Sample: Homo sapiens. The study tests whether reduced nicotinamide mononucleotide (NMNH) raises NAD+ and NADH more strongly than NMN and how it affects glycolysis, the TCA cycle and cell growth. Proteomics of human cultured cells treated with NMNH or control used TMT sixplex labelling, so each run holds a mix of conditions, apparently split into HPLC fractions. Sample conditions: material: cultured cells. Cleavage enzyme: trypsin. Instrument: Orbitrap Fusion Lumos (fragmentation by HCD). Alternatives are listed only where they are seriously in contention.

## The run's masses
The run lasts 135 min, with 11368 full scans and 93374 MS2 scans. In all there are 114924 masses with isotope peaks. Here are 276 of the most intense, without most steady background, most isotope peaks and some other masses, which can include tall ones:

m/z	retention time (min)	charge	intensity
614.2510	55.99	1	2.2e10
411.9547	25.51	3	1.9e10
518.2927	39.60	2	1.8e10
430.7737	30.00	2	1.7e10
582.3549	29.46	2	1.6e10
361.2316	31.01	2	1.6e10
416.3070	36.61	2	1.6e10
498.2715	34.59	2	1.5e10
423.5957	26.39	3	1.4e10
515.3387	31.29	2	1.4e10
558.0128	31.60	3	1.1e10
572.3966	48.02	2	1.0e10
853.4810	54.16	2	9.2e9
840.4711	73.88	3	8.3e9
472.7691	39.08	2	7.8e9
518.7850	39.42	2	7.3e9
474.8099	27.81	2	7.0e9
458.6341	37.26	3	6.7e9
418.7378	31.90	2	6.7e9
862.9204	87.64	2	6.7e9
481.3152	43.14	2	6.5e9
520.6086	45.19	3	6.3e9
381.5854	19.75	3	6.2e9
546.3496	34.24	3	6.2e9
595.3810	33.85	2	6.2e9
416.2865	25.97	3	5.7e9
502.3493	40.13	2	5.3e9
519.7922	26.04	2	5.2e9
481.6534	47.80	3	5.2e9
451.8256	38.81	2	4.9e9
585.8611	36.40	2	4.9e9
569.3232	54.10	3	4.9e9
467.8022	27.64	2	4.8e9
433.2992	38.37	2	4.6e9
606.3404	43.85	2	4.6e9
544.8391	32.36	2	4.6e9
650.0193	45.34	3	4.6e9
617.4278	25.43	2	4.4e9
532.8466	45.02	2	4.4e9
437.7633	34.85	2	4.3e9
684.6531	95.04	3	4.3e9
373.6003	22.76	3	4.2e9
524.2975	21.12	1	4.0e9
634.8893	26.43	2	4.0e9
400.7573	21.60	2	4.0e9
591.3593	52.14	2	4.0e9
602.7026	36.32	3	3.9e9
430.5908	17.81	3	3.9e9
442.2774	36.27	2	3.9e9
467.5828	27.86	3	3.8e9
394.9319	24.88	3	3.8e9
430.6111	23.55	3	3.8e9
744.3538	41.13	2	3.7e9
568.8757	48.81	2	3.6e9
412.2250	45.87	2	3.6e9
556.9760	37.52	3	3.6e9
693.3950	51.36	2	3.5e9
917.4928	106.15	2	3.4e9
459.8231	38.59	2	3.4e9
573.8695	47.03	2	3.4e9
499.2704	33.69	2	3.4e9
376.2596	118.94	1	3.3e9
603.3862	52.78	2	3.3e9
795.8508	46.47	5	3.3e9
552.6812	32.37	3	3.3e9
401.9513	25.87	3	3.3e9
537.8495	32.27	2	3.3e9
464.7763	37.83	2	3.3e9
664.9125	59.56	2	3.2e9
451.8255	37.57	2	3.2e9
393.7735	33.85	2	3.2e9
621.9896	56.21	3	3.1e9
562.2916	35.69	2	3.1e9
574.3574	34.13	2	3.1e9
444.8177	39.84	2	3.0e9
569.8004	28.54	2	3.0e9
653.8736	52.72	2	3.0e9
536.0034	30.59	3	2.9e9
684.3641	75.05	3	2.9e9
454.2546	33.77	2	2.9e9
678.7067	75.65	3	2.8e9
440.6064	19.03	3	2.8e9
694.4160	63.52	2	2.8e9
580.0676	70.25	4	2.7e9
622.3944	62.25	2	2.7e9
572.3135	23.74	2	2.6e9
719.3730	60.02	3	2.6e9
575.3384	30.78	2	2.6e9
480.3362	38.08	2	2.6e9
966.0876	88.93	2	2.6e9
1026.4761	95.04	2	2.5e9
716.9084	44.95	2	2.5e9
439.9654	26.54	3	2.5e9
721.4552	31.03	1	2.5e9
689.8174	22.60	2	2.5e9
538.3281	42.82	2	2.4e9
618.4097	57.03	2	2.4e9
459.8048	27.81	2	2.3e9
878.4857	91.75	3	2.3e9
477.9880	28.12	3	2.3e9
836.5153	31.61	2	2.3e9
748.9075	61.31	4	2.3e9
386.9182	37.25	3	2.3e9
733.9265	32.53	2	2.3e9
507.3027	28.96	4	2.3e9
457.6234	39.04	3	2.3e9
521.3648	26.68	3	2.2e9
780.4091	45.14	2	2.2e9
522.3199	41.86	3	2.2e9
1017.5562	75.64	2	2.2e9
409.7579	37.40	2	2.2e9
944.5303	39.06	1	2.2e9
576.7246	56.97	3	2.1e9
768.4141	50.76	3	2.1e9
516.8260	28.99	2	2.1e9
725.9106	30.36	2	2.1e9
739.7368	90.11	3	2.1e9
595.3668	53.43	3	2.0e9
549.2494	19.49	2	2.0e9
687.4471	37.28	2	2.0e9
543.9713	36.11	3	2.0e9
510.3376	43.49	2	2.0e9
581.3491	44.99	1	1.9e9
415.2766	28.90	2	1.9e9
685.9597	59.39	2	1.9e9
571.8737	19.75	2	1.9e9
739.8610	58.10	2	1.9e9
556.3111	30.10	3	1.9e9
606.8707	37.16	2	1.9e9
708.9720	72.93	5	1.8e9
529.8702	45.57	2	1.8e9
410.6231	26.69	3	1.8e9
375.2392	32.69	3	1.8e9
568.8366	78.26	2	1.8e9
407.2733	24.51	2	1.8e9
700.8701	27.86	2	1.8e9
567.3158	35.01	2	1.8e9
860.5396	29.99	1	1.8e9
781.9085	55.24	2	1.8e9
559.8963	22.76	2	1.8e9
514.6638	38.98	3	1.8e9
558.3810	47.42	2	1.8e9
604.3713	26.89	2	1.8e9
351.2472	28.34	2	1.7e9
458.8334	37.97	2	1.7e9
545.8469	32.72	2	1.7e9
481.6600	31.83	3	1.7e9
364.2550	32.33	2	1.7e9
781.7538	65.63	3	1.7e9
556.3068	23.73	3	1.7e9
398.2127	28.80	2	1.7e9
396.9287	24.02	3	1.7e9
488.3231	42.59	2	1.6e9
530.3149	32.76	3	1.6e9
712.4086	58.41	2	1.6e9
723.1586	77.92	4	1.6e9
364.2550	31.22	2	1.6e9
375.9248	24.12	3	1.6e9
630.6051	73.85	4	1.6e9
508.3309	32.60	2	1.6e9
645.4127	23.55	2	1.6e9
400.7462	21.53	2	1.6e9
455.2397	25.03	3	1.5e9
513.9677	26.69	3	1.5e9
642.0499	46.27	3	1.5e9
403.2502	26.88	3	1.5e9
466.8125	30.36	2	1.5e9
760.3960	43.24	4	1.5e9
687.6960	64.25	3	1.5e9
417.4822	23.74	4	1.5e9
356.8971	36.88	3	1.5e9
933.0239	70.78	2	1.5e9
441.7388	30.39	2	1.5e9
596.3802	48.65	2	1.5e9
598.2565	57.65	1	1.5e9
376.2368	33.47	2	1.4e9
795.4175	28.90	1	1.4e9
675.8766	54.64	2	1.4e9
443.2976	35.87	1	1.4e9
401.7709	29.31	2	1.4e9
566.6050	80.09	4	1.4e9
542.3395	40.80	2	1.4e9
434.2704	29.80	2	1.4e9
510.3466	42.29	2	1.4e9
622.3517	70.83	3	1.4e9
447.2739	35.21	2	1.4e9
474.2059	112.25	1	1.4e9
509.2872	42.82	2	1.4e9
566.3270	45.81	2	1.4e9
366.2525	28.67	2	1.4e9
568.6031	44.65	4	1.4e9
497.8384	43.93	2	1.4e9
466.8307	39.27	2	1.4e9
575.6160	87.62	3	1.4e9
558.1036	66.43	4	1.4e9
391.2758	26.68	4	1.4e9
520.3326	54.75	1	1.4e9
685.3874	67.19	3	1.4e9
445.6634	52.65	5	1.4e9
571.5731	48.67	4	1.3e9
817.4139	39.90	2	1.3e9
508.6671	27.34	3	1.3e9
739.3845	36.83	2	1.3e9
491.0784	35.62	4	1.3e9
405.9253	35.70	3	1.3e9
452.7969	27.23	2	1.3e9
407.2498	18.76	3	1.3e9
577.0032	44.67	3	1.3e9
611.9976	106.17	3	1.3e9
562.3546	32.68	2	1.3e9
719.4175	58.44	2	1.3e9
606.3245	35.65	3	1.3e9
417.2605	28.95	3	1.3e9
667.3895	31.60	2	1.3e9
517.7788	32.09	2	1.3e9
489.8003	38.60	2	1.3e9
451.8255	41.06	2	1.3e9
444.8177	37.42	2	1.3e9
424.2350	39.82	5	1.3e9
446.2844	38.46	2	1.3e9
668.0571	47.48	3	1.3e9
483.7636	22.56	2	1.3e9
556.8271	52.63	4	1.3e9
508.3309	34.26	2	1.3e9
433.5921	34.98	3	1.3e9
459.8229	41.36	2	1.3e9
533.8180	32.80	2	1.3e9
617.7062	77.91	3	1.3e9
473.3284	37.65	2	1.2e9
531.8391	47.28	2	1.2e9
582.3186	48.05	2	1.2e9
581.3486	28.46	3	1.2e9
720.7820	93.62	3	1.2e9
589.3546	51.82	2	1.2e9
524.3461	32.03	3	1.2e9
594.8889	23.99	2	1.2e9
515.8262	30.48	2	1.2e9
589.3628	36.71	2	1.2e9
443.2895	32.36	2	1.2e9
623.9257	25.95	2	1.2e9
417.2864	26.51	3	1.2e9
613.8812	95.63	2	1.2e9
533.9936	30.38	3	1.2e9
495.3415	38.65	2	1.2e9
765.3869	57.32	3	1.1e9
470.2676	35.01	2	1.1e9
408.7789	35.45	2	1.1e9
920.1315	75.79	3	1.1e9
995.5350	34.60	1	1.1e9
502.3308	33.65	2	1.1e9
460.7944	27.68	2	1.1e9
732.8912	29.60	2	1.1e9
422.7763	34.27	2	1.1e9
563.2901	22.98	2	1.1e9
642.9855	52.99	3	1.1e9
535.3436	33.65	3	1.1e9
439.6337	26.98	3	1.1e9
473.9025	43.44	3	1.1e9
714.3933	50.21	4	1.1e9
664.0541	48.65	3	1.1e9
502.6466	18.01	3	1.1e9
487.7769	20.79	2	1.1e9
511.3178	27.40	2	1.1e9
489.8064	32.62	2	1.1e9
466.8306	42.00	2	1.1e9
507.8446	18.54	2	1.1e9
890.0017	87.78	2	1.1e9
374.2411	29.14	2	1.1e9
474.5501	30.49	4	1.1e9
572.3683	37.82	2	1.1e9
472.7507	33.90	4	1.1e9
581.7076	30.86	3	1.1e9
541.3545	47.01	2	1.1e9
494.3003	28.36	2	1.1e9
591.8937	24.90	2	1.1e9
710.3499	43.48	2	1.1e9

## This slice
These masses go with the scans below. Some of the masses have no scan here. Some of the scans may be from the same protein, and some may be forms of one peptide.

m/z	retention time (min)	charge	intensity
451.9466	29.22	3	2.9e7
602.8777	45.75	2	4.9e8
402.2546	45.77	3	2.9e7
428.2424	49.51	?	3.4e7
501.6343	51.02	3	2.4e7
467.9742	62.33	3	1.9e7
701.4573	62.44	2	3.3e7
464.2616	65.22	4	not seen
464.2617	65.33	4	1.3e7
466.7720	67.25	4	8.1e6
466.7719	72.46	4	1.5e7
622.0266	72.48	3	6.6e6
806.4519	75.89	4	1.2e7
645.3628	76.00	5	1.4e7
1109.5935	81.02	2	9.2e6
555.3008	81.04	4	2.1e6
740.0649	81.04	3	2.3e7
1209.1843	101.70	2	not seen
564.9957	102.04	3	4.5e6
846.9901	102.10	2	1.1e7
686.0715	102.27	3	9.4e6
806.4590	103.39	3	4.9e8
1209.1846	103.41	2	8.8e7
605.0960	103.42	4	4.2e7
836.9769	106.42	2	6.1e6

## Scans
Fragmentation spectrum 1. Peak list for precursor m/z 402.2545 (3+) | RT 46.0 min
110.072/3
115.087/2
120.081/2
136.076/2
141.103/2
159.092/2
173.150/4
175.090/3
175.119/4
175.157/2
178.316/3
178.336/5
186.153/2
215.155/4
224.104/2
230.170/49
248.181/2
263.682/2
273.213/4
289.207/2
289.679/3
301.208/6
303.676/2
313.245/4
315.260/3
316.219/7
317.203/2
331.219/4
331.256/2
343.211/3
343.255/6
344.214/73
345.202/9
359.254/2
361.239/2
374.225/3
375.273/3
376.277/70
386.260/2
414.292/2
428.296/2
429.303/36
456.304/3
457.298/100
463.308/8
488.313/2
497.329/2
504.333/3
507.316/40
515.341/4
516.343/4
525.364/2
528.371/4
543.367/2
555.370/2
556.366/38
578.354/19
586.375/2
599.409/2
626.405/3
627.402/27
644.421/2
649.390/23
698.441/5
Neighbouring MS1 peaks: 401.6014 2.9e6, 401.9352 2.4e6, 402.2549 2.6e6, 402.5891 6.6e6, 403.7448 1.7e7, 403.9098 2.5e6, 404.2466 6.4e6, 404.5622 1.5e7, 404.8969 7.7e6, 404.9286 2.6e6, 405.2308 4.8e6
Fragment ions: 376.277 = y1 +K(tmt), 507.316 = y2 +M, 578.354 = y3 +A, 289.679 = y3²⁺, 649.390 = y4 +A, 344.214 = b1 +(tmt)-N, 457.298 = b2 +I, 556.366 = b3 +V, 627.402 = b4 +A, 698.441 = b5 +A, 359.254 = y1-NH3, 316.219 = a1, 429.303 = a2, 528.371 = a3, 599.409 = a4, 230.170 = tag ion
Shortlist:
- (tmt)-NIVAAMK(tmt) | almost certain, 99%

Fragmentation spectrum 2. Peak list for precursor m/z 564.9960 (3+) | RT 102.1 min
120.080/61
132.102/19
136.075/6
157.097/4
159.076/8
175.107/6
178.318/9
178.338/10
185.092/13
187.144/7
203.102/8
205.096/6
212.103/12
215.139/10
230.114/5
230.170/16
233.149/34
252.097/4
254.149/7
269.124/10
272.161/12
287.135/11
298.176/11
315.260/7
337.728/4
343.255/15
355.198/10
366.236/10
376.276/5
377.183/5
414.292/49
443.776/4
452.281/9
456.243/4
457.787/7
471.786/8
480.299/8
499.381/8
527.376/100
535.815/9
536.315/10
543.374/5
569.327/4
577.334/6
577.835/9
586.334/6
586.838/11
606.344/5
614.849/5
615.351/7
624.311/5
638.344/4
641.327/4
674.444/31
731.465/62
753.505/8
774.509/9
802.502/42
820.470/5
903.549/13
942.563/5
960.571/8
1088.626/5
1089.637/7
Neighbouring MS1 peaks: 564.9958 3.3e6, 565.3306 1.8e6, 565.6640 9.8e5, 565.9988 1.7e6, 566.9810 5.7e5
Fragment ions: 132.102 = y1 +L, 233.149 = y2 +T, 343.255 = b1 +(tmt)-I, 414.292 = b2 +A, 527.376 = b3 +I, 674.444 = b4 +F, 731.465 = b5 +G, 802.502 = b6 +A, 903.549 = b7 +T, 960.571 = b8 +G, 1088.626 = b9 +Q, 215.139 = y2-H2O, 942.563 = b8-H2O, 315.260 = a1, 499.381 = a3, 774.509 = a6, 159.076 = internal-TG, 175.107 = internal-TT-CO, 185.092 = internal-TT-H2O, 203.102 = internal-TT, 205.096 = internal-FG, 212.103 = internal-QT-H2O, 230.114 = internal-QT, 254.149 = internal-TGL-H2O, 269.124 = internal-TGQ-H2O, 272.161 = internal-TGL, 287.135 = internal-TGQ, 377.183 = internal-FGAT, 120.080 = F immonium, 230.170 = tag ion, 1089.637 = b9 M+1
Shortlist:
- (tmt)-IAIFGATGQTGLTTL | almost certain, 99%

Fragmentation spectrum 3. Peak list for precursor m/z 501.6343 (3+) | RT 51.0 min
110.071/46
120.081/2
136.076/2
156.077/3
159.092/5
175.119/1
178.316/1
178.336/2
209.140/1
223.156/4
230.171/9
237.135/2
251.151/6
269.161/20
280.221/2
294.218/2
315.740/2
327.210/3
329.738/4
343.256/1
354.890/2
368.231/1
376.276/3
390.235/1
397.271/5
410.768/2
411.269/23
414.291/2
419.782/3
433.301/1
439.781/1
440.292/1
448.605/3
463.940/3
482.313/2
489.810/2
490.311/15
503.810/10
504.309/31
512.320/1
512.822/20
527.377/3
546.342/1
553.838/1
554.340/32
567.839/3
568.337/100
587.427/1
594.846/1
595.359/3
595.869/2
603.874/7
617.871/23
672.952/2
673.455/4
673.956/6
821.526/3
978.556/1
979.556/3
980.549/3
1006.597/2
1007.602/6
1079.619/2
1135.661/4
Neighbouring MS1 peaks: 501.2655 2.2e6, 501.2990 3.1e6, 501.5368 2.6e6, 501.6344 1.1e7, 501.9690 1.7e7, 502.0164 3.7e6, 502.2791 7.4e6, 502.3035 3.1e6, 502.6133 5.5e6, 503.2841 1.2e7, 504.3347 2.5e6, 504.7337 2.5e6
Fragment ions: 269.161 = y2 +HL, 368.231 = y3 +V, 587.427 = b1 +(tmt)-K(tmt), 294.218 = b1²⁺, 329.738 = b2²⁺ +A, 821.526 = b3 +Y, 411.269 = b3²⁺, 1007.602 = b4 +W, 504.309 = b4²⁺, 1135.661 = b5 +Q, 568.337 = b5²⁺, 617.871 = b6²⁺ +V, 251.151 = y2-H2O, 209.140 = internal-VH-CO, 237.135 = internal-VH, 110.071 = H immonium, 136.076 = Y immonium, 159.092 = W immonium, 230.171 = tag ion
Shortlist:
- (tmt)-K(tmt)AYWQVHL | almost certain, 98%

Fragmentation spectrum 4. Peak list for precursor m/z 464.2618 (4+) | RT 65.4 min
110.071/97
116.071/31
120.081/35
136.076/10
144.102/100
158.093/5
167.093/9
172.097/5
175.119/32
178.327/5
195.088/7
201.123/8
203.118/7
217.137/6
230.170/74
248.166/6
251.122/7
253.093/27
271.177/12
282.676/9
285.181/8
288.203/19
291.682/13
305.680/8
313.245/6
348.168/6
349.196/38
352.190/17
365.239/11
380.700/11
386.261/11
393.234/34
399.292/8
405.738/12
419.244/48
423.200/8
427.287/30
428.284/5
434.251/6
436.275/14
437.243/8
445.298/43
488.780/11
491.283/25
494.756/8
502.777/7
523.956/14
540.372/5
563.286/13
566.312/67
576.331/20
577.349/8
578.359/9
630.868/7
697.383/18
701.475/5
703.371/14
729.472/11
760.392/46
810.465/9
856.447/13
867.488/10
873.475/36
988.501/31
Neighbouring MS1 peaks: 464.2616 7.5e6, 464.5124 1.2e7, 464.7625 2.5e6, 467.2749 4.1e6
Fragment ions: 175.119 = y1 +R, 288.203 = y2 +L, 419.244 = y3 +M, 566.312 = y4 +F, 703.371 = y5 +H, 352.190 = y5²⁺, 760.392 = y6 +G, 380.700 = y6²⁺, 873.475 = y7 +L, 437.243 = y7²⁺, 988.501 = y8 +D, 494.756 = y8²⁺, 563.286 = y9²⁺ +H, 729.472 = b4, 365.239 = b4²⁺, 491.283 = b6²⁺ +HD, 576.331 = b8²⁺ +LG, 158.093 = y1-NH3, 271.177 = y2-NH3, 856.447 = y7-NH3, 701.475 = a4, 167.093 = internal-GH-CO, 195.088 = internal-GH, 201.123 = internal-IS, 253.093 = internal-HD, 423.200 = internal-HDLG, 110.071 = H immonium, 120.081 = F immonium, 230.170 = tag ion
Shortlist:
- (tmt)-VISK(lac)HDLGHFMLR | more likely than not, 70%
- other | less likely, 30%

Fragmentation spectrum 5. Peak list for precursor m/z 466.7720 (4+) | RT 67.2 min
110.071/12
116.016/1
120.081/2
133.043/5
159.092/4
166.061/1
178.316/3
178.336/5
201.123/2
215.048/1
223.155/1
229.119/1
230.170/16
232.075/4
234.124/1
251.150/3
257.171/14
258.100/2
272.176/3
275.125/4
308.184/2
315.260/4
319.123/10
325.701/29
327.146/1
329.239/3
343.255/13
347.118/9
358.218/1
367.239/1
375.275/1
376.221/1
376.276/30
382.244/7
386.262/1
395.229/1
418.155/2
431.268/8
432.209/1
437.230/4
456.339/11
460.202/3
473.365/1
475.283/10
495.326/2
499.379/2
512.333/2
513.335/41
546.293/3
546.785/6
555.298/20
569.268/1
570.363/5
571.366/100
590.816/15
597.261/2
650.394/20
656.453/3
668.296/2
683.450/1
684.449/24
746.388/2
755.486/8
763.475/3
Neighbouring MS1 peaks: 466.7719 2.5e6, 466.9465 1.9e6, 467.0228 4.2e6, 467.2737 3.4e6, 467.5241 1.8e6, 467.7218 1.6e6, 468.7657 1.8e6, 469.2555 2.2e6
Fragment ions: 376.276 = y1 +K(tmt), 513.335 = y2 +H, 257.171 = y2²⁺, 650.394 = y3 +H, 325.701 = y3²⁺, 763.475 = y4 +I, 382.244 = y4²⁺, 475.283 = y5²⁺ +W, 555.298 = y6²⁺ +C(cam), 590.816 = y7²⁺ +A, 343.255 = b1 +(tmt)-L, 456.339 = b2 +L, 571.366 = b3 +D, 684.449 = b4 +I, 755.486 = b5 +A, 495.326 = y2-H2O, 546.785 = y6-NH3²⁺, 315.260 = a1, 656.453 = a4, 201.123 = internal-LD-CO, 223.155 = internal-IH-CO, 229.119 = internal-LD, 232.075 = internal-AC(cam), 251.150 = internal-IH, 275.125 = internal-HH, 319.123 = internal-C(cam)W-CO, 347.118 = internal-C(cam)W, 418.155 = internal-AC(cam)W, 437.230 = internal-WIH, 460.202 = internal-C(cam)WI, 597.261 = internal-C(cam)WIH, 110.071 = H immonium, 133.043 = C(cam) immonium, 159.092 = W immonium, 230.170 = tag ion
Shortlist:
- (tmt)-LLDIAC(cam)WIHHK(tmt) | almost certain, 99%

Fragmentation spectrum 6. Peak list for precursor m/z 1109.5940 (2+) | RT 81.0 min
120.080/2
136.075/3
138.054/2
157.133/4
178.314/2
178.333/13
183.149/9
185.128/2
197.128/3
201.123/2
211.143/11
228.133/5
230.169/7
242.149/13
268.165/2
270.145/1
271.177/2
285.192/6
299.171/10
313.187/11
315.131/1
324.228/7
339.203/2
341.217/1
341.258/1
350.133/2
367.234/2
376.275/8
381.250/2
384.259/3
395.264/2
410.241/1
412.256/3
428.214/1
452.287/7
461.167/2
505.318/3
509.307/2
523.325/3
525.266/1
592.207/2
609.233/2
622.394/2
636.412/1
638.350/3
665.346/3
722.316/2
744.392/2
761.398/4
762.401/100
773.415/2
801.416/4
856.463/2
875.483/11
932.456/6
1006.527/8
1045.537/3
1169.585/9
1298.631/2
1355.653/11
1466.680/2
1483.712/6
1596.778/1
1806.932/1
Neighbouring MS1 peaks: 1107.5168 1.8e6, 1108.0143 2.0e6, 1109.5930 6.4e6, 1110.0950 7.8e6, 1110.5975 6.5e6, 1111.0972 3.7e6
Fragment ions: 376.275 = y1 +K(tmt), 505.318 = y2 +E, 665.346 = y3 +C(cam), 762.401 = y4 +P, 875.483 = y5 +I, 1006.527 = y6 +M, 1169.585 = y7 +Y, 1298.631 = y8 +E, 1355.653 = y9 +G, 1483.712 = y10 +Q, 1806.932 = y13 +PLI, 185.128 = b2 +AI, 242.149 = b3 +G, 313.187 = b4 +A, 412.256 = b5 +V, 509.307 = b6 +P, 622.394 = b7 +L, 744.392 = y4-H2O, 1466.680 = y10-NH3, 157.133 = a2, 285.192 = a4, 384.259 = a5, 183.149 = internal-PL-CO, 197.128 = internal-VP, 211.143 = internal-PL, 228.133 = internal-GAV, 268.165 = internal-AVP, 299.171 = internal-IQG, 315.131 = internal-QGE, 324.228 = internal-PLI, 341.217 = internal-IGAV, 350.133 = internal-GEY, 381.250 = internal-AVPL, 428.214 = internal-IQGE, 452.287 = internal-PLIQ, 638.350 = internal-PLIQGE, 136.075 = Y immonium, 230.169 = tag ion
Shortlist:
- AIGAVPLIQGEYMIPC(cam)EK(tmt) | almost certain, 99%

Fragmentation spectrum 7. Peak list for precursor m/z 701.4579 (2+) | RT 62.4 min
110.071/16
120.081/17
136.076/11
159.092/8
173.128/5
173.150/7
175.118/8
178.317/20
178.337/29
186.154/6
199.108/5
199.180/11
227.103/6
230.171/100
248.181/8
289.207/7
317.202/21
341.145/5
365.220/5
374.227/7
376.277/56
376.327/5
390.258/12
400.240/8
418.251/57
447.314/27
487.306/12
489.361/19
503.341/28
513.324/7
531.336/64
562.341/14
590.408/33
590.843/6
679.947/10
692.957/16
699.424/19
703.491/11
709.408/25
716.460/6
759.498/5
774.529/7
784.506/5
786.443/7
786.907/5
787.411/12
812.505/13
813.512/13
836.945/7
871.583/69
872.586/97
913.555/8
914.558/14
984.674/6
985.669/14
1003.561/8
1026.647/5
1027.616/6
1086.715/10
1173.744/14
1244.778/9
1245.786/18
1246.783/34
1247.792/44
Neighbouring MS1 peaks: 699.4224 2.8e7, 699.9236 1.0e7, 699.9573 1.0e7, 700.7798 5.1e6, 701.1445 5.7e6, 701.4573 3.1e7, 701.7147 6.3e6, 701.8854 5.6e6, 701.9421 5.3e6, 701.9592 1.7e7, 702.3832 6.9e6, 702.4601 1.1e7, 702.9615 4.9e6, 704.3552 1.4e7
Fragment ions: 376.277 = y1 +K(tmt), 489.361 = y2 +L, 590.408 = y3 +T, 703.491 = y4 +I, 774.529 = y5 +A, 871.583 = y6 +P, 984.674 = y7 +L, 317.202 = b1 +(tmt)-S, 418.251 = b2 +T, 531.336 = b3 +L, 699.424 = b5 +PA, 812.505 = b6 +I, 913.555 = b7 +T, 1026.647 = b8 +L, 400.240 = b2-H2O, 513.324 = b3-H2O, 289.207 = a1, 390.258 = a2, 503.341 = a3, 230.171 = tag ion, 813.512 = b6 M+1
Shortlist:
- (tmt)-STLPAITLK(tmt) | almost certain, 99%

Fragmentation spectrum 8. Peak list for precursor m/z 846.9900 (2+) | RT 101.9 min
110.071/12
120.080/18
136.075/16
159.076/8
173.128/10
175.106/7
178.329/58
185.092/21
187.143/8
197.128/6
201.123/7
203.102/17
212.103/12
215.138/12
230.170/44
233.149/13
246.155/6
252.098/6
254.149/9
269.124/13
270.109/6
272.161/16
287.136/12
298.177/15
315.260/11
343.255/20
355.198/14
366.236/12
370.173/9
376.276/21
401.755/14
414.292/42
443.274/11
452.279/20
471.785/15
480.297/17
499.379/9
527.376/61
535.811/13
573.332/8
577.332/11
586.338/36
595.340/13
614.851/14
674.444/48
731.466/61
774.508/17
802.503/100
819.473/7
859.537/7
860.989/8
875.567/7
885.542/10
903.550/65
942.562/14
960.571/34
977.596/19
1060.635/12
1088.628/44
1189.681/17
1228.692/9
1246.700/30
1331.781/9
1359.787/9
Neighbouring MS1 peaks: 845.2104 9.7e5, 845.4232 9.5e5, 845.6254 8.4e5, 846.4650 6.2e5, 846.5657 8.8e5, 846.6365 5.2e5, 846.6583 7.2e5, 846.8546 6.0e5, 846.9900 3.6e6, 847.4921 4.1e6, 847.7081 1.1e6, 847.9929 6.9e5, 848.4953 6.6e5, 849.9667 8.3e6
Same neutral mass as scan 2, at another charge and at about the same time. Shared peaks include scan 2's b3, b4, b5, b6, b7, b8, b9 and y2.
Fragment ions: 233.149 = y2 +TL, 343.255 = b1 +(tmt)-I, 414.292 = b2 +A, 527.376 = b3 +I, 674.444 = b4 +F, 731.466 = b5 +G, 802.503 = b6 +A, 903.550 = b7 +T, 960.571 = b8 +G, 1088.628 = b9 +Q, 1189.681 = b10 +T, 1246.700 = b11 +G, 1359.787 = b12 +L, 215.138 = y2-H2O, 885.542 = b7-H2O, 942.562 = b8-H2O, 1228.692 = b11-H2O, 315.260 = a1, 499.379 = a3, 774.508 = a6, 1060.635 = a9, 1331.781 = a12, 159.076 = internal-TG, 175.106 = internal-TT-CO, 185.092 = internal-TT-H2O, 203.102 = internal-TT, 254.149 = internal-TGL-H2O, 269.124 = internal-TGQ-H2O, 272.161 = internal-TGL, 287.136 = internal-TGQ, 120.080 = F immonium, 230.170 = tag ion
Shortlist:
- (tmt)-IAIFGATGQTGLTTL | almost certain, 99%

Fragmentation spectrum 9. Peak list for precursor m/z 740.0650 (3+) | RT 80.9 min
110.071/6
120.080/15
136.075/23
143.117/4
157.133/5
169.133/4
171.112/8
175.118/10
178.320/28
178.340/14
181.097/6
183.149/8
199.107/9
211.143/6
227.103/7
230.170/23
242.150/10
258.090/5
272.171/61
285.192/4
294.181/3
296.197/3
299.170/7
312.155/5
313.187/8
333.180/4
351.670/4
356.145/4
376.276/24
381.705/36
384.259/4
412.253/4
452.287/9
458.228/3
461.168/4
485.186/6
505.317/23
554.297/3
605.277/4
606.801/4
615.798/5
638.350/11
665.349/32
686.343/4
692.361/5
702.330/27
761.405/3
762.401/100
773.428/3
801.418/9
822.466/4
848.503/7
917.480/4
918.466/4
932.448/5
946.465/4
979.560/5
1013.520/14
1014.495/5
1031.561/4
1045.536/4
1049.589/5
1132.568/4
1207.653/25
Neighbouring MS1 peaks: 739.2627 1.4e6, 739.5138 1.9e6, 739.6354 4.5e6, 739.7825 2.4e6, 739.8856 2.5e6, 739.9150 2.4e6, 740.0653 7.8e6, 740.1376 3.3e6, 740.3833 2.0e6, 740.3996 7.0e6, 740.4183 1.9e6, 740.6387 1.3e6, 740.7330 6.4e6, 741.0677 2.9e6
Same neutral mass as scan 6, at another charge and at about the same time. The peaks in common include scan 6's b3, b4, b5, y1, y2, y3 and y4.
Fragment ions: 376.276 = y1 +K(tmt), 505.317 = y2 +E, 665.349 = y3 +C(cam), 333.180 = y3²⁺, 762.401 = y4 +P, 381.705 = y4²⁺, 242.150 = b3 +AIG, 313.187 = b4 +A, 412.253 = b5 +V, 1049.589 = b11, 157.133 = a2, 285.192 = a4, 384.259 = a5, 299.170 = internal-IQG, 452.287 = internal-PLIQ, 638.350 = internal-PLIQGE, 136.075 = Y immonium, 230.170 = tag ion
Shortlist:
- AIGAVPLIQGEYMIPC(cam)EK(tmt) | highly likely, 90%

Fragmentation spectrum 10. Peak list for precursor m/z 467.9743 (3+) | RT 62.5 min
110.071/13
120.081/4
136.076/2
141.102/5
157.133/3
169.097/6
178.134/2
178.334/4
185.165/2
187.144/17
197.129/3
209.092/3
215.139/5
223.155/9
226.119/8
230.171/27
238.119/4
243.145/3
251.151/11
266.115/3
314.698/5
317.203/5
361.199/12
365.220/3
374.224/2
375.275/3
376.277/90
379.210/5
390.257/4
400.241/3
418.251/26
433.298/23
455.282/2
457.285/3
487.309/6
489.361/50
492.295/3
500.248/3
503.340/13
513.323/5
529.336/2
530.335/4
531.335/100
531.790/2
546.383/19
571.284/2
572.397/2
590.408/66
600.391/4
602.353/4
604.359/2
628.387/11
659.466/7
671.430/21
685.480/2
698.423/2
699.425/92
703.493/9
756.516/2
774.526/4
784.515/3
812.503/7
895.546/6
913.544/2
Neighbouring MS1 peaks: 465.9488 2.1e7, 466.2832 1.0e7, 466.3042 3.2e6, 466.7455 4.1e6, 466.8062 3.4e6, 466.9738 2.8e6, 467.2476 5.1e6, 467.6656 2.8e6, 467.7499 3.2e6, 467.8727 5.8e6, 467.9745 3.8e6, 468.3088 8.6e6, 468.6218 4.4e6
Same neutral mass as scan 7, at another charge and at about the same time. Recurring here: that scan's b3, b5, b6, y1, y2, y3, y4 and y5.
Fragment ions: 376.277 = y1 +K(tmt), 489.361 = y2 +L, 590.408 = y3 +T, 703.493 = y4 +I, 774.526 = y5 +A, 317.203 = b1 +(tmt)-S, 418.251 = b2 +T, 531.335 = b3 +L, 628.387 = b4 +P, 699.425 = b5 +A, 812.503 = b6 +I, 572.397 = y3-H2O, 685.480 = y4-H2O, 756.516 = y5-H2O, 400.241 = b2-H2O, 513.323 = b3-H2O, 895.546 = b7-H2O, 390.257 = a2, 503.340 = a3, 600.391 = a4, 671.430 = a5, 784.515 = a6, 141.102 = internal-PA-CO, 169.097 = internal-PA, 187.144 = internal-TL-CO, 197.129 = internal-TL-H2O, 215.139 = internal-TL, 230.171 = tag ion
Shortlist:
- (tmt)-STLPAITLK(tmt) | almost certain, 99%

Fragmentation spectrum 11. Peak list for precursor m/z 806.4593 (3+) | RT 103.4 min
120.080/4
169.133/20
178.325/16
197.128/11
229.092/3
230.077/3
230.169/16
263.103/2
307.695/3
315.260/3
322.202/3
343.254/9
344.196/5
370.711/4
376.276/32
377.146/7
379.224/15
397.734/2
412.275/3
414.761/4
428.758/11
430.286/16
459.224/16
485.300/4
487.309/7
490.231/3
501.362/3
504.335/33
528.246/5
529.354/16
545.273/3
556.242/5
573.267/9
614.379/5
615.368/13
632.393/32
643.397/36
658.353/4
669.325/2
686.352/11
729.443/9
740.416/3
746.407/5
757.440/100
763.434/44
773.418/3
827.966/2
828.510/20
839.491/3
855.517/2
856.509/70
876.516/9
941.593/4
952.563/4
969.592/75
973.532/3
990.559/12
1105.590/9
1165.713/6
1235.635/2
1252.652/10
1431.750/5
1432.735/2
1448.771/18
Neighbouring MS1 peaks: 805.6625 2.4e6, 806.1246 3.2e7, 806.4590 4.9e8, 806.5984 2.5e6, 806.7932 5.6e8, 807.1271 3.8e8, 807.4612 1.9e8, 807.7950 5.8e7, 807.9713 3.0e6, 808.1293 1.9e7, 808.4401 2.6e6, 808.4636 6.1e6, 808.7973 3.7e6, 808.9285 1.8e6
Fragment ions: 376.276 = y1 +K(tmt), 504.335 = y2 +Q, 632.393 = y3 +Q, 763.434 = y4 +M, 876.516 = y5 +L, 990.559 = y6 +N, 1105.590 = y7 +D, 1252.652 = y8 +F, 1448.771 = y10 +PV, 343.254 = b1 +(tmt)-I, 430.286 = b2 +S, 529.354 = b3 +V, 643.397 = b4 +N, 757.440 = b5 +N, 856.509 = b6 +V, 969.592 = b7 +L, 1165.713 = b9 +PV, 487.309 = y2-NH3, 614.379 = y3-H2O, 615.368 = y3-NH3, 746.407 = y4-NH3, 973.532 = y6-NH3, 1235.635 = y8-NH3, 1431.750 = y10-NH3, 412.275 = b2-H2O, 740.416 = b5-NH3, 952.563 = b7-NH3, 315.260 = a1, 501.362 = a3, 729.443 = a5, 828.510 = a6, 941.593 = a7, 169.133 = internal-PV-CO, 197.128 = internal-PV, 229.092 = internal-NN, 230.077 = internal-DN, 263.103 = internal-FD, 344.196 = internal-PVF, 377.146 = internal-FDN, 459.224 = internal-PVFD, 490.231 = internal-FDNL, 573.267 = internal-PVFDN, 686.352 = internal-PVFDNL, 120.080 = F immonium, 230.169 = tag ion
Shortlist:
- (tmt)-ISVNNVLPVFDNLMQQK(tmt) | almost certain, 99%

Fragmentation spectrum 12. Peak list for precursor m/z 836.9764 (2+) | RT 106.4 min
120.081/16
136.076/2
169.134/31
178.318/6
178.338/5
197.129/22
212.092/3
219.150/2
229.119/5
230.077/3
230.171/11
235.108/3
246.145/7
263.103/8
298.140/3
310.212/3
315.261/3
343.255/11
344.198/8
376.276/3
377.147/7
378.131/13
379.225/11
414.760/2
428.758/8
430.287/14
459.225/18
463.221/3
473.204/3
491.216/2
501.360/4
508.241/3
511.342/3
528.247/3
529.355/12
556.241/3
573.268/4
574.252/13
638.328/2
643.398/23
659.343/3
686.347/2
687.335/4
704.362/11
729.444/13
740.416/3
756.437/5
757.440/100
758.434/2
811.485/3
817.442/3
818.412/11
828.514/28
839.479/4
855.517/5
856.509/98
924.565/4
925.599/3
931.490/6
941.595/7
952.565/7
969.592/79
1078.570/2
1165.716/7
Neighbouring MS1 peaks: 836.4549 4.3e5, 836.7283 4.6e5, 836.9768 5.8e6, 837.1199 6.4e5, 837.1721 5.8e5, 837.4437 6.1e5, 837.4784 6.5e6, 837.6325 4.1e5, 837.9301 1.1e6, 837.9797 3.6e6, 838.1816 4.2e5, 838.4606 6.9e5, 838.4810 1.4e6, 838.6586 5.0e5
Against scan 11, the neutral mass is about 744.42 Da lighter. The peaks in common include scan 11's b1, b2, b3, b4, b5, b6, b7 and b9. Moved by the same mass: that scan's y6 to 246.145 (y2 here), y8 to 508.241 (y4 here), y10 to 704.362 (y6 here).
Fragment ions: 246.145 = y2 +NL, 508.241 = y4 +FD, 704.362 = y6 +PV, 817.442 = y7 +L, 343.255 = b1 +(tmt)-I, 430.287 = b2 +S, 529.355 = b3 +V, 643.398 = b4 +N, 757.440 = b5 +N, 856.509 = b6 +V, 969.592 = b7 +L, 1165.716 = b9 +PV, 229.119 = y2-NH3, 491.216 = y4-NH3, 686.347 = y6-H2O, 687.335 = y6-NH3, 511.342 = b3-H2O, 740.416 = b5-NH3, 839.479 = b6-NH3, 952.565 = b7-NH3, 315.261 = a1, 501.360 = a3, 729.444 = a5, 828.514 = a6, 941.595 = a7, 169.134 = internal-PV-CO, 197.129 = internal-PV, 230.077 = internal-DN, 235.108 = internal-FD-CO, 263.103 = internal-FD, 310.212 = internal-VLP, 344.198 = internal-PVF, 377.147 = internal-FDN, 459.225 = internal-PVFD, 573.268 = internal-PVFDN, 120.081 = F immonium, 230.171 = tag ion
Shortlist:
- (tmt)-ISVNNVLPVFDNL | almost certain, 99%

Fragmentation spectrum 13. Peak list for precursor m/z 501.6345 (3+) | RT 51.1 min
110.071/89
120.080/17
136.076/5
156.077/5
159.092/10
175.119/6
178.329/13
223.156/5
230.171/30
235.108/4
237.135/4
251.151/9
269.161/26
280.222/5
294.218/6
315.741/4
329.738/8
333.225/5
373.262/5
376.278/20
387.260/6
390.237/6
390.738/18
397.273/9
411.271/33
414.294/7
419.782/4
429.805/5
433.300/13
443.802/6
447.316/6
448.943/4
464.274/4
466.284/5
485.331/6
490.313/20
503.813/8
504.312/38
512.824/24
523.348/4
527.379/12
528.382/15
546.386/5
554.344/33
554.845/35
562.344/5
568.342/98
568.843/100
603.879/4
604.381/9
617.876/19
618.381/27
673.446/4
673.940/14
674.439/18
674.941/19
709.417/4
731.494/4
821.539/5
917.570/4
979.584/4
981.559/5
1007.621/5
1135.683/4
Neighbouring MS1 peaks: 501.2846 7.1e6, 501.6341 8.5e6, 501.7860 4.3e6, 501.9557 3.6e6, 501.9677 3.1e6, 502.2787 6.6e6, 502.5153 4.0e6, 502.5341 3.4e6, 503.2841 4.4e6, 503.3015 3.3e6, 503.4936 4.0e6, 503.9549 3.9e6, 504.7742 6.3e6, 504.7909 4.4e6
Same precursor as scan 3 and at about the same time. Recurring here: scan 3's b3, b3²⁺, b4, b4²⁺, b5, b5²⁺, b6²⁺ and y2.
Fragment ions: 269.161 = y2 +HL, 294.218 = b1²⁺ +(tmt)-K(tmt), 329.738 = b2²⁺ +A, 821.539 = b3 +Y, 411.271 = b3²⁺, 1007.621 = b4 +W, 504.312 = b4²⁺, 1135.683 = b5 +Q, 568.342 = b5²⁺, 617.876 = b6²⁺ +V, 251.151 = y2-H2O, 110.071 = H immonium, 136.076 = Y immonium, 159.092 = W immonium, 230.171 = tag ion, 568.843 = b5²⁺ M+1, 618.381 = b6²⁺ M+1
Shortlist:
- (tmt)-K(tmt)AYWQVHL | highly likely, 95%

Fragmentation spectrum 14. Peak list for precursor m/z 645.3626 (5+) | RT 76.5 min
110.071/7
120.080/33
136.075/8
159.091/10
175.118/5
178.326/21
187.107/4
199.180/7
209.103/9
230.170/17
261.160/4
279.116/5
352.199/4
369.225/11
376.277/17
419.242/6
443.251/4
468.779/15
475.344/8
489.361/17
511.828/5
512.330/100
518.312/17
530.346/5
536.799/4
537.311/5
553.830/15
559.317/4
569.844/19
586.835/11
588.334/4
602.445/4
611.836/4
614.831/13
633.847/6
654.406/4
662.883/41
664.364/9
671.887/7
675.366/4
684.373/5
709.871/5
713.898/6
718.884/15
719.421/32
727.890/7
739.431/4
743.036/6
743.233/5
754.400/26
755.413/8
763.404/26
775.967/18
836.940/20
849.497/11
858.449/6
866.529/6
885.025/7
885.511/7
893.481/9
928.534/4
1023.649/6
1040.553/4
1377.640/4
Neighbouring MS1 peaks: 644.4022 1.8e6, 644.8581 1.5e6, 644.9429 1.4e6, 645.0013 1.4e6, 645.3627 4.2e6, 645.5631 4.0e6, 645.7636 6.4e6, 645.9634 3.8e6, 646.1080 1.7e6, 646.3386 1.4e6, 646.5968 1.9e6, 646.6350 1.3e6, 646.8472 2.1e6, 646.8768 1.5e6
Fragment ions: 175.118 = y1 +R, 369.225 = y3 +PP, 1023.649 = y7, 512.330 = y7²⁺, 569.844 = y8²⁺ +D, 662.883 = y9²⁺ +W, 719.421 = y10²⁺ +L, 775.967 = y11²⁺ +L, 849.497 = y12²⁺ +F, 885.025 = y13²⁺ +A, 928.534 = y14²⁺ +S, 209.103 = b2 +AH, 419.242 = b6²⁺, 468.779 = b7²⁺ +V, 518.312 = b8²⁺ +V, 553.830 = b9²⁺ +A, 633.847 = b10²⁺ +C(cam), 684.373 = b11²⁺ +T, 727.890 = b12²⁺ +S, 763.404 = b13²⁺ +A, 836.940 = b14²⁺ +F, 893.481 = b15²⁺ +L, 352.199 = y3-NH3, 675.366 = b11-H2O²⁺, 718.884 = b12-H2O²⁺, 754.400 = b13-H2O²⁺, 261.160 = internal-FL, 110.071 = H immonium, 120.080 = F immonium, 159.091 = W immonium, 230.170 = tag ion
Shortlist:
- AHGVDK(tmt)VVAC(cam)TSAFLLWDPTK(tmt)VPPR | almost certain, 99%

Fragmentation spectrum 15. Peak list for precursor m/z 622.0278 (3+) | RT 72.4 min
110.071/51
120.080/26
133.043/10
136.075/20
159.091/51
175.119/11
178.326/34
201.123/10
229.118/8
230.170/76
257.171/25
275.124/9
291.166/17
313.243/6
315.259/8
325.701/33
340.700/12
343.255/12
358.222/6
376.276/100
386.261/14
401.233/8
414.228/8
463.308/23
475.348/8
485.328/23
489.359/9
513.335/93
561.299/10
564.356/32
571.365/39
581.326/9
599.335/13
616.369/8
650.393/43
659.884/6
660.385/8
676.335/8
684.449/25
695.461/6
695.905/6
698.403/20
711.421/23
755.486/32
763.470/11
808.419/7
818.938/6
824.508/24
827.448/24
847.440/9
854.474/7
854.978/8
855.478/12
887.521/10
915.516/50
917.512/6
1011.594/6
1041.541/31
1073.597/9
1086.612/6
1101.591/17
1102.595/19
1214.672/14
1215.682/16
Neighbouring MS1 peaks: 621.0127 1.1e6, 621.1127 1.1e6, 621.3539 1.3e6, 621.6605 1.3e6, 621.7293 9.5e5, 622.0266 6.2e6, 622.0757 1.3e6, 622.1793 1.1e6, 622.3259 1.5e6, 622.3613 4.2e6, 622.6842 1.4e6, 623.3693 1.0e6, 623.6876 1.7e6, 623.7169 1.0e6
Same neutral mass as scan 5, at another charge, but 5 min later. Recurring here: that scan's b4, b5, y1, y2, y2²⁺, y3, y3²⁺ and y4.
Fragment ions: 376.276 = y1 +K(tmt), 513.335 = y2 +H, 257.171 = y2²⁺, 650.393 = y3 +H, 325.701 = y3²⁺, 763.470 = y4 +I, 343.255 = b1 +(tmt)-L, 571.365 = b3 +LD, 684.449 = b4 +I, 755.486 = b5 +A, 915.516 = b6 +C(cam), 1101.591 = b7 +W, 1214.672 = b8 +I, 315.259 = a1, 887.521 = a6, 1073.597 = a7, 201.123 = internal-LD-CO, 229.118 = internal-LD, 275.124 = internal-HH, 110.071 = H immonium, 133.043 = C(cam) immonium, 159.091 = W immonium, 230.170 = tag ion, 1102.595 = b7 M+1, 1215.682 = b8 M+1
Shortlist:
- (tmt)-LLDIAC(cam)WIHHK(tmt) | almost certain, 99%

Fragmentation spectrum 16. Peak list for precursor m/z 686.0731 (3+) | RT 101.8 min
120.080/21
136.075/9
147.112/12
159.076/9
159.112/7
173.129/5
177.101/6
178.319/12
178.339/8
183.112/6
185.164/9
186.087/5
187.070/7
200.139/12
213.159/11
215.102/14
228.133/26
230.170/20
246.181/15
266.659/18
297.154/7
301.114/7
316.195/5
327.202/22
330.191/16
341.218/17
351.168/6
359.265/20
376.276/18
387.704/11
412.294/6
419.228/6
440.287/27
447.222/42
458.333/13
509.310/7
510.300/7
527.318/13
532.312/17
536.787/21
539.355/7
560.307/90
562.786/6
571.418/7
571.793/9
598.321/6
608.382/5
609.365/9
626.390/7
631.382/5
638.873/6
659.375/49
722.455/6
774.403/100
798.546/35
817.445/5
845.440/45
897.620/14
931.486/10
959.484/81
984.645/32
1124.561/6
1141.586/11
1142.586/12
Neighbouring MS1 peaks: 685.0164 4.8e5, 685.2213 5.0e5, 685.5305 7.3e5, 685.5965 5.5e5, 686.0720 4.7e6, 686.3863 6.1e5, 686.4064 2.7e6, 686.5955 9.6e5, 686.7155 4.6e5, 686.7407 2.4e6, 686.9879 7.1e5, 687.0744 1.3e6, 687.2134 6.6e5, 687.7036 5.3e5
Fragment ions: none
Shortlist: no peptide assigned

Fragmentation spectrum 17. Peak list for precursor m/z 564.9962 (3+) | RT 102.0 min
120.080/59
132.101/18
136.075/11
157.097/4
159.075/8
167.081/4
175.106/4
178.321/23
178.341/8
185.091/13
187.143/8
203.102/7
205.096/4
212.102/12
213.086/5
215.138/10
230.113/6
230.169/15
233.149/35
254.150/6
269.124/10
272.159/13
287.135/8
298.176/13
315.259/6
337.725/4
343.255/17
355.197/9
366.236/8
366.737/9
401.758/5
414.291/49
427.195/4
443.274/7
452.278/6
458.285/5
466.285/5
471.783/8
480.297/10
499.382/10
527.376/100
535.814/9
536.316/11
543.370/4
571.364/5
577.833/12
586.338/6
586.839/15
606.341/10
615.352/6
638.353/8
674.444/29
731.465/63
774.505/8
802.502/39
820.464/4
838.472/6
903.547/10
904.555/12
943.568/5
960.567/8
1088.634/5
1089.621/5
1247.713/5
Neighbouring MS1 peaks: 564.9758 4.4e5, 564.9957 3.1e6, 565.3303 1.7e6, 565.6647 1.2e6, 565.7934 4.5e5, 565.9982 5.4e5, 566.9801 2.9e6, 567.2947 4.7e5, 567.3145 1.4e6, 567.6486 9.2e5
Same precursor as scan 2 and at about the same time. The peaks in common include scan 2's b4, b5, b6, b7, b8, b9, y1 and y2.
Fragment ions: 132.101 = y1 +L, 233.149 = y2 +T, 343.255 = b1 +(tmt)-I, 414.291 = b2 +A, 527.376 = b3 +I, 674.444 = b4 +F, 731.465 = b5 +G, 802.502 = b6 +A, 903.547 = b7 +T, 960.567 = b8 +G, 1088.634 = b9 +Q, 215.138 = y2-H2O, 315.259 = a1, 499.382 = a3, 774.505 = a6, 159.075 = internal-TG, 175.106 = internal-TT-CO, 185.091 = internal-TT-H2O, 203.102 = internal-TT, 205.096 = internal-FG, 212.102 = internal-QT-H2O, 230.113 = internal-QT, 254.150 = internal-TGL-H2O, 269.124 = internal-TGQ-H2O, 272.159 = internal-TGL, 287.135 = internal-TGQ, 120.080 = F immonium, 230.169 = tag ion
Shortlist:
- (tmt)-IAIFGATGQTGLTTL | almost certain, 99%

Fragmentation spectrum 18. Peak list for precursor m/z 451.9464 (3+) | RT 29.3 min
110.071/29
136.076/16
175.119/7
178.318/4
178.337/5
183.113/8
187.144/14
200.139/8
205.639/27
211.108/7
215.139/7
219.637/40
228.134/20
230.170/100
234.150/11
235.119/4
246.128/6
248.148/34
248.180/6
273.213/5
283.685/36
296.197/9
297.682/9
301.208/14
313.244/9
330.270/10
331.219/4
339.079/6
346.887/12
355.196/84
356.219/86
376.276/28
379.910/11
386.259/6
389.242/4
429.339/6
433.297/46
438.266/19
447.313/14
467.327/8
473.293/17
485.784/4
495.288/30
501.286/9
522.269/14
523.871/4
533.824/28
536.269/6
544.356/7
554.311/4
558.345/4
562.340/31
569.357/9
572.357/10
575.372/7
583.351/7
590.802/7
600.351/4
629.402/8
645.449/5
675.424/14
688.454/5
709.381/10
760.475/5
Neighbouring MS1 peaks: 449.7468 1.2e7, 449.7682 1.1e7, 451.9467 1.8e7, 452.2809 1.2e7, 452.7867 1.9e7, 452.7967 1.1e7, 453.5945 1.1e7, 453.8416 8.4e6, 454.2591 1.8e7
Fragment ions: 645.449 = y4, 760.475 = y5 +D, 301.208 = b1 +(tmt)-A, 438.266 = b2 +H, 219.637 = b2²⁺, 495.288 = b3 +G, 248.148 = b3²⁺, 297.682 = b4²⁺ +V, 709.381 = b5 +D, 355.196 = b5²⁺, 533.824 = b6²⁺ +K(tmt), 273.213 = a1, 572.357 = internal-VDK(tmt), 110.071 = H immonium, 230.170 = tag ion
Shortlist:
- (tmt)-AHGVDK(tmt)VVA | almost certain, 99%

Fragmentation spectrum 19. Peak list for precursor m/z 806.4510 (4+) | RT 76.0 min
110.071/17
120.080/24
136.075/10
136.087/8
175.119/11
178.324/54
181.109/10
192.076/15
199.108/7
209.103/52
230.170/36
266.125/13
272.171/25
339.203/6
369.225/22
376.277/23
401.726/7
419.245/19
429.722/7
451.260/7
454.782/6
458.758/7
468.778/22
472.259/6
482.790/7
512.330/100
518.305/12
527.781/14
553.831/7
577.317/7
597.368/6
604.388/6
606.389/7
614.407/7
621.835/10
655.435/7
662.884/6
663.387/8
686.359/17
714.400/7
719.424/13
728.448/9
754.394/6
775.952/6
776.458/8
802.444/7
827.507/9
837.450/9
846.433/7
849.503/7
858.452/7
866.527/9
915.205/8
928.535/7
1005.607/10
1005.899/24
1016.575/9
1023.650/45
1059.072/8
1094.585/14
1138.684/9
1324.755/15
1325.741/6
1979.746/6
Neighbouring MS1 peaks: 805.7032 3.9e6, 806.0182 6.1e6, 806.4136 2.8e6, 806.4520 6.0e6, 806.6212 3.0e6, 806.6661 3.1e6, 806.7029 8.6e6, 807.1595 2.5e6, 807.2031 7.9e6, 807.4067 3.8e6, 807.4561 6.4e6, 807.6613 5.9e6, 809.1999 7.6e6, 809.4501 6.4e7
Same neutral mass as scan 14, at another charge. Shared peaks include scan 14's y1, y3, y7, y7²⁺, y9²⁺, y10²⁺, y12²⁺ and y14²⁺.
Fragment ions: 175.119 = y1 +R, 272.171 = y2 +P, 369.225 = y3 +P, 1023.650 = y7, 512.330 = y7²⁺, 1138.684 = y8 +D, 1324.755 = y9 +W, 662.884 = y9²⁺, 719.424 = y10²⁺ +L, 849.503 = y12²⁺ +FL, 928.535 = y14²⁺ +SA, 1059.072 = y16²⁺ +C(cam)T, 1094.585 = y17²⁺ +A, 915.205 = y20³⁺ +K(tmt)VV, 209.103 = b2 +AH, 266.125 = b3 +G, 419.245 = b6²⁺ +VDK(tmt), 468.778 = b7²⁺ +V, 518.305 = b8²⁺ +V, 553.831 = b9²⁺ +A, 451.260 = y4-NH3, 754.394 = b13-H2O²⁺, 181.109 = a2, 199.108 = internal-PT, 655.435 = internal-PTK(tmt)V, 110.071 = H immonium, 120.080 = F immonium, 230.170 = tag ion, 663.387 = y9²⁺ M+1
Shortlist:
- AHGVDK(tmt)VVAC(cam)TSAFLLWDPTK(tmt)VPPR | almost certain, 99%

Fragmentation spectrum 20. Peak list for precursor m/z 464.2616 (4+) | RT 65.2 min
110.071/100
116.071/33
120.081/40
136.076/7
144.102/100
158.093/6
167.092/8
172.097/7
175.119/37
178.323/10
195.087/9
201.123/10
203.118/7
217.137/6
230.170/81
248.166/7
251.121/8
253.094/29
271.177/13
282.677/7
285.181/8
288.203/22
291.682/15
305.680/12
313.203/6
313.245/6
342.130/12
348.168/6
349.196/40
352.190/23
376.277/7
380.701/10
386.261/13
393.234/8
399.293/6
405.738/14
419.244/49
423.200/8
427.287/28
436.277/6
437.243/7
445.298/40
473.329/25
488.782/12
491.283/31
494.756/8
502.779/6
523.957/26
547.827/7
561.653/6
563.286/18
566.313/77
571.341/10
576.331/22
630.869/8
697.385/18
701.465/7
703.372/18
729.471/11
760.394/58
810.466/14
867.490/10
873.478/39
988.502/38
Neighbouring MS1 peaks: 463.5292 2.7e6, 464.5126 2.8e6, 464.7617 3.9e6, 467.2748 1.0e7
Fragment ions: 175.119 = y1 +R, 288.203 = y2 +L, 419.244 = y3 +M, 566.313 = y4 +F, 703.372 = y5 +H, 352.190 = y5²⁺, 760.394 = y6 +G, 380.701 = y6²⁺, 873.478 = y7 +L, 437.243 = y7²⁺, 988.502 = y8 +D, 494.756 = y8²⁺, 563.286 = y9²⁺ +H, 729.471 = b4, 491.283 = b6²⁺ +HD, 547.827 = b7²⁺ +L, 576.331 = b8²⁺ +G, 158.093 = y1-NH3, 271.177 = y2-NH3, 167.092 = internal-GH-CO, 195.087 = internal-GH, 201.123 = internal-IS, 253.094 = internal-HD, 423.200 = internal-HDLG, 110.071 = H immonium, 120.081 = F immonium, 230.170 = tag ion
Shortlist:
- (tmt)-VISK(lac)HDLGHFMLR | more likely than not, 70%
- other | less likely, 30%

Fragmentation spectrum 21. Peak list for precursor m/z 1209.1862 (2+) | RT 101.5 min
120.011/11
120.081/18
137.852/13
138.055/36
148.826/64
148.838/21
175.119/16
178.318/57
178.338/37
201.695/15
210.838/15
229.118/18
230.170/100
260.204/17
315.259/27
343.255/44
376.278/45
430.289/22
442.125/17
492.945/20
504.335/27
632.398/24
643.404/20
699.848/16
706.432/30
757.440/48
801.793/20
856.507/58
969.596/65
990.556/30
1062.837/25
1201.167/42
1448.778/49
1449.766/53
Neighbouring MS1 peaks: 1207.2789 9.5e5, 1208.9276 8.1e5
Same neutral mass as scan 11, at another charge, but 2 min earlier. The peaks in common include that scan's b5, b6, b7, y1, y2, y3, y6 and y10.
Fragment ions: 376.278 = y1 +K(tmt), 504.335 = y2 +Q, 632.398 = y3 +Q, 990.556 = y6 +NLM, 1448.778 = y10, 343.255 = b1 +(tmt)-I, 430.289 = b2 +S, 643.404 = b4 +VN, 757.440 = b5 +N, 856.507 = b6 +V, 969.596 = b7 +L, 315.259 = a1, 120.081 = F immonium, 230.170 = tag ion
Shortlist:
- (tmt)-ISVNNVLPVFDNLMQQK(tmt) | almost certain, 99%

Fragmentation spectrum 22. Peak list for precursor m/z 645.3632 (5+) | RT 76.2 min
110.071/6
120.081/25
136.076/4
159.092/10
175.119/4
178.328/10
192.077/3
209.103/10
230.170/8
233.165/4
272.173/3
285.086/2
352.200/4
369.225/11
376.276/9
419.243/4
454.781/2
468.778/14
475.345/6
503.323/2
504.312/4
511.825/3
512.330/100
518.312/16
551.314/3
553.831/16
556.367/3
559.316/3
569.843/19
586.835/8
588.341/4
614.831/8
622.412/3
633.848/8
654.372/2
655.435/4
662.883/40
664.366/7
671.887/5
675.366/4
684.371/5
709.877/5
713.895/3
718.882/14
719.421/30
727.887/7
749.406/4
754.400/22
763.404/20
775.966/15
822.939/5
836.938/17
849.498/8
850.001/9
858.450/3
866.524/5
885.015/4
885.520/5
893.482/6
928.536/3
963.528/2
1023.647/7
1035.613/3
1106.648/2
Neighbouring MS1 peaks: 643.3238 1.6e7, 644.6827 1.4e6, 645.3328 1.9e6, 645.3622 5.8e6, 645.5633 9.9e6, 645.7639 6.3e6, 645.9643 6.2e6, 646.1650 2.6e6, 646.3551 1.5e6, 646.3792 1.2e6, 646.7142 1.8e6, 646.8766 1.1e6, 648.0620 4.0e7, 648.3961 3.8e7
The same precursor as scan 14 and at about the same time. Recurring here: scan 14's y7²⁺, y8²⁺, y9²⁺, y10²⁺, y11²⁺, y12²⁺, y13²⁺ and y14²⁺.
Fragment ions: 175.119 = y1 +R, 272.173 = y2 +P, 369.225 = y3 +P, 1023.647 = y7, 512.330 = y7²⁺, 569.843 = y8²⁺ +D, 662.883 = y9²⁺ +W, 719.421 = y10²⁺ +L, 775.966 = y11²⁺ +L, 849.498 = y12²⁺ +F, 885.015 = y13²⁺ +A, 928.536 = y14²⁺ +S, 209.103 = b2 +AH, 419.243 = b6²⁺, 468.778 = b7²⁺ +V, 1035.613 = b8 +V, 518.312 = b8²⁺, 1106.648 = b9 +A, 553.831 = b9²⁺, 633.848 = b10²⁺ +C(cam), 684.371 = b11²⁺ +T, 727.887 = b12²⁺ +S, 763.404 = b13²⁺ +A, 836.938 = b14²⁺ +F, 893.482 = b15²⁺ +L, 352.200 = y3-NH3, 503.323 = y7-H2O²⁺, 654.372 = y9-NH3²⁺, 675.366 = b11-H2O²⁺, 718.882 = b12-H2O²⁺, 754.400 = b13-H2O²⁺, 556.367 = internal-PTK(tmt), 655.435 = internal-PTK(tmt)V, 110.071 = H immonium, 120.081 = F immonium, 159.092 = W immonium, 230.170 = tag ion, 850.001 = y12²⁺ M+1, 885.520 = y13²⁺ M+1
Shortlist:
- AHGVDK(tmt)VVAC(cam)TSAFLLWDPTK(tmt)VPPR | almost certain, 99%

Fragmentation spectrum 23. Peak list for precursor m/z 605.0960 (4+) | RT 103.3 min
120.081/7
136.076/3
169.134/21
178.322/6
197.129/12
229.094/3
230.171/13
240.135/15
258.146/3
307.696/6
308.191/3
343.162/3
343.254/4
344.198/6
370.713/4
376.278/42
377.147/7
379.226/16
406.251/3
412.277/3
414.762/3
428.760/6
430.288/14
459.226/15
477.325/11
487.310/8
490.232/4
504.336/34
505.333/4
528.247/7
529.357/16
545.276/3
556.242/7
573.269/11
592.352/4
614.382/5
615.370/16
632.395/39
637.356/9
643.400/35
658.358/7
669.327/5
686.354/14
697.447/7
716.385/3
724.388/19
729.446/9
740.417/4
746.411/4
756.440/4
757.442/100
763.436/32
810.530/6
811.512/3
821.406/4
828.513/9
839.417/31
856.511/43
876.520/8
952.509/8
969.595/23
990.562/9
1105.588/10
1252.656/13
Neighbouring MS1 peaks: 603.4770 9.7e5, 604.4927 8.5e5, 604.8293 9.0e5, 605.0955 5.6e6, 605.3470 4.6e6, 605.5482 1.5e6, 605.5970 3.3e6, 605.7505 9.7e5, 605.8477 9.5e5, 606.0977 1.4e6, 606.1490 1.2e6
The same neutral mass as scan 11, in a different charge state and at about the same time. Shared peaks include scan 11's y1, y2, y3, y4, y5, y6, y7 and y8.
Fragment ions: 376.278 = y1 +K(tmt), 504.336 = y2 +Q, 632.395 = y3 +Q, 763.436 = y4 +M, 876.520 = y5 +L, 990.562 = y6 +N, 1105.588 = y7 +D, 1252.656 = y8 +F, 343.254 = b1 +(tmt)-I, 430.288 = b2 +S, 529.357 = b3 +V, 643.400 = b4 +N, 757.442 = b5 +N, 856.511 = b6 +V, 969.595 = b7 +L, 487.310 = y2-NH3, 614.382 = y3-H2O, 615.370 = y3-NH3, 308.191 = y3-NH3²⁺, 746.411 = y4-NH3, 716.385 = y10-NH3²⁺, 412.277 = b2-H2O, 740.417 = b5-NH3, 729.446 = a5, 828.513 = a6, 169.134 = internal-PV-CO, 197.129 = internal-PV, 229.094 = internal-NN, 343.162 = internal-DNL, 344.198 = internal-PVF, 377.147 = internal-FDN, 459.226 = internal-PVFD, 490.232 = internal-FDNL, 573.269 = internal-PVFDN, 686.354 = internal-PVFDNL, 120.081 = F immonium, 230.171 = tag ion
Shortlist:
- (tmt)-ISVNNVLPVFDNLMQQK(tmt) | almost certain, 99%

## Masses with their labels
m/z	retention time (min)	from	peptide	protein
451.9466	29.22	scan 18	(tmt)-AHGVDK(tmt)VVA	BLVRB
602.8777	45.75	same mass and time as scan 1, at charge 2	(tmt)-NIVAAMK(tmt)	BLVRB
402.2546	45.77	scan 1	(tmt)-NIVAAMK(tmt)	BLVRB
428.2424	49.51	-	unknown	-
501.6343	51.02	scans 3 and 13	(tmt)-K(tmt)AYWQVHL	CTSD
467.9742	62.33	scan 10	(tmt)-STLPAITLK(tmt)	CTSD
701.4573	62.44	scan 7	(tmt)-STLPAITLK(tmt)	CTSD
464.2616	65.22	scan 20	(tmt)-VISK(lac)HDLGHFMLR (uncertain)	BLVRB, if the peptide is right
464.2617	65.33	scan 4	(tmt)-VISK(lac)HDLGHFMLR (uncertain)	BLVRB, if the peptide is right
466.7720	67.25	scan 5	(tmt)-LLDIAC(cam)WIHHK(tmt)	CTSD
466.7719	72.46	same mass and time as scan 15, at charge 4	(tmt)-LLDIAC(cam)WIHHK(tmt)	CTSD
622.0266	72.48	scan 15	(tmt)-LLDIAC(cam)WIHHK(tmt)	CTSD
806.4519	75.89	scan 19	AHGVDK(tmt)VVAC(cam)TSAFLLWDPTK(tmt)VPPR	BLVRB
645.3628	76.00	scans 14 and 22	AHGVDK(tmt)VVAC(cam)TSAFLLWDPTK(tmt)VPPR	BLVRB
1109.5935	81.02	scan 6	AIGAVPLIQGEYMIPC(cam)EK(tmt)	CTSD
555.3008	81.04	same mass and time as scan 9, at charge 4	AIGAVPLIQGEYMIPC(cam)EK(tmt)	CTSD
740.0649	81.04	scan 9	AIGAVPLIQGEYMIPC(cam)EK(tmt)	CTSD
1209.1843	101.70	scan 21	(tmt)-ISVNNVLPVFDNLMQQK(tmt)	CTSD
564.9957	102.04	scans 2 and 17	(tmt)-IAIFGATGQTGLTTL	BLVRB
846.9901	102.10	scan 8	(tmt)-IAIFGATGQTGLTTL	BLVRB
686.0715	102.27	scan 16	unknown	-
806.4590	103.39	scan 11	(tmt)-ISVNNVLPVFDNLMQQK(tmt)	CTSD
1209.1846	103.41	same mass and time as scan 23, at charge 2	(tmt)-ISVNNVLPVFDNLMQQK(tmt)	CTSD
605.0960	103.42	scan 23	(tmt)-ISVNNVLPVFDNLMQQK(tmt)	CTSD
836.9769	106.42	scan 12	(tmt)-ISVNNVLPVFDNL	CTSD

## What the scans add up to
- Scans 1, 2, 8, 14, 17, 18, 19 and 22: 4 peptides of Flavin reductase (NADPH) (BLVRB, P30043). These scans cover residues 6-20 and 93-124 of its 206 residues. Scans 4 and 20 may belong here too.
- Scans 3, 5, 6, 7, 9, 10, 11, 12, 13, 15, 21 and 23: 6 peptides of Cathepsin D (CTSD, P07339). These scans cover residues 112-122, 206-222, 267-274, 314-331 and 333-341 of its 412 residues.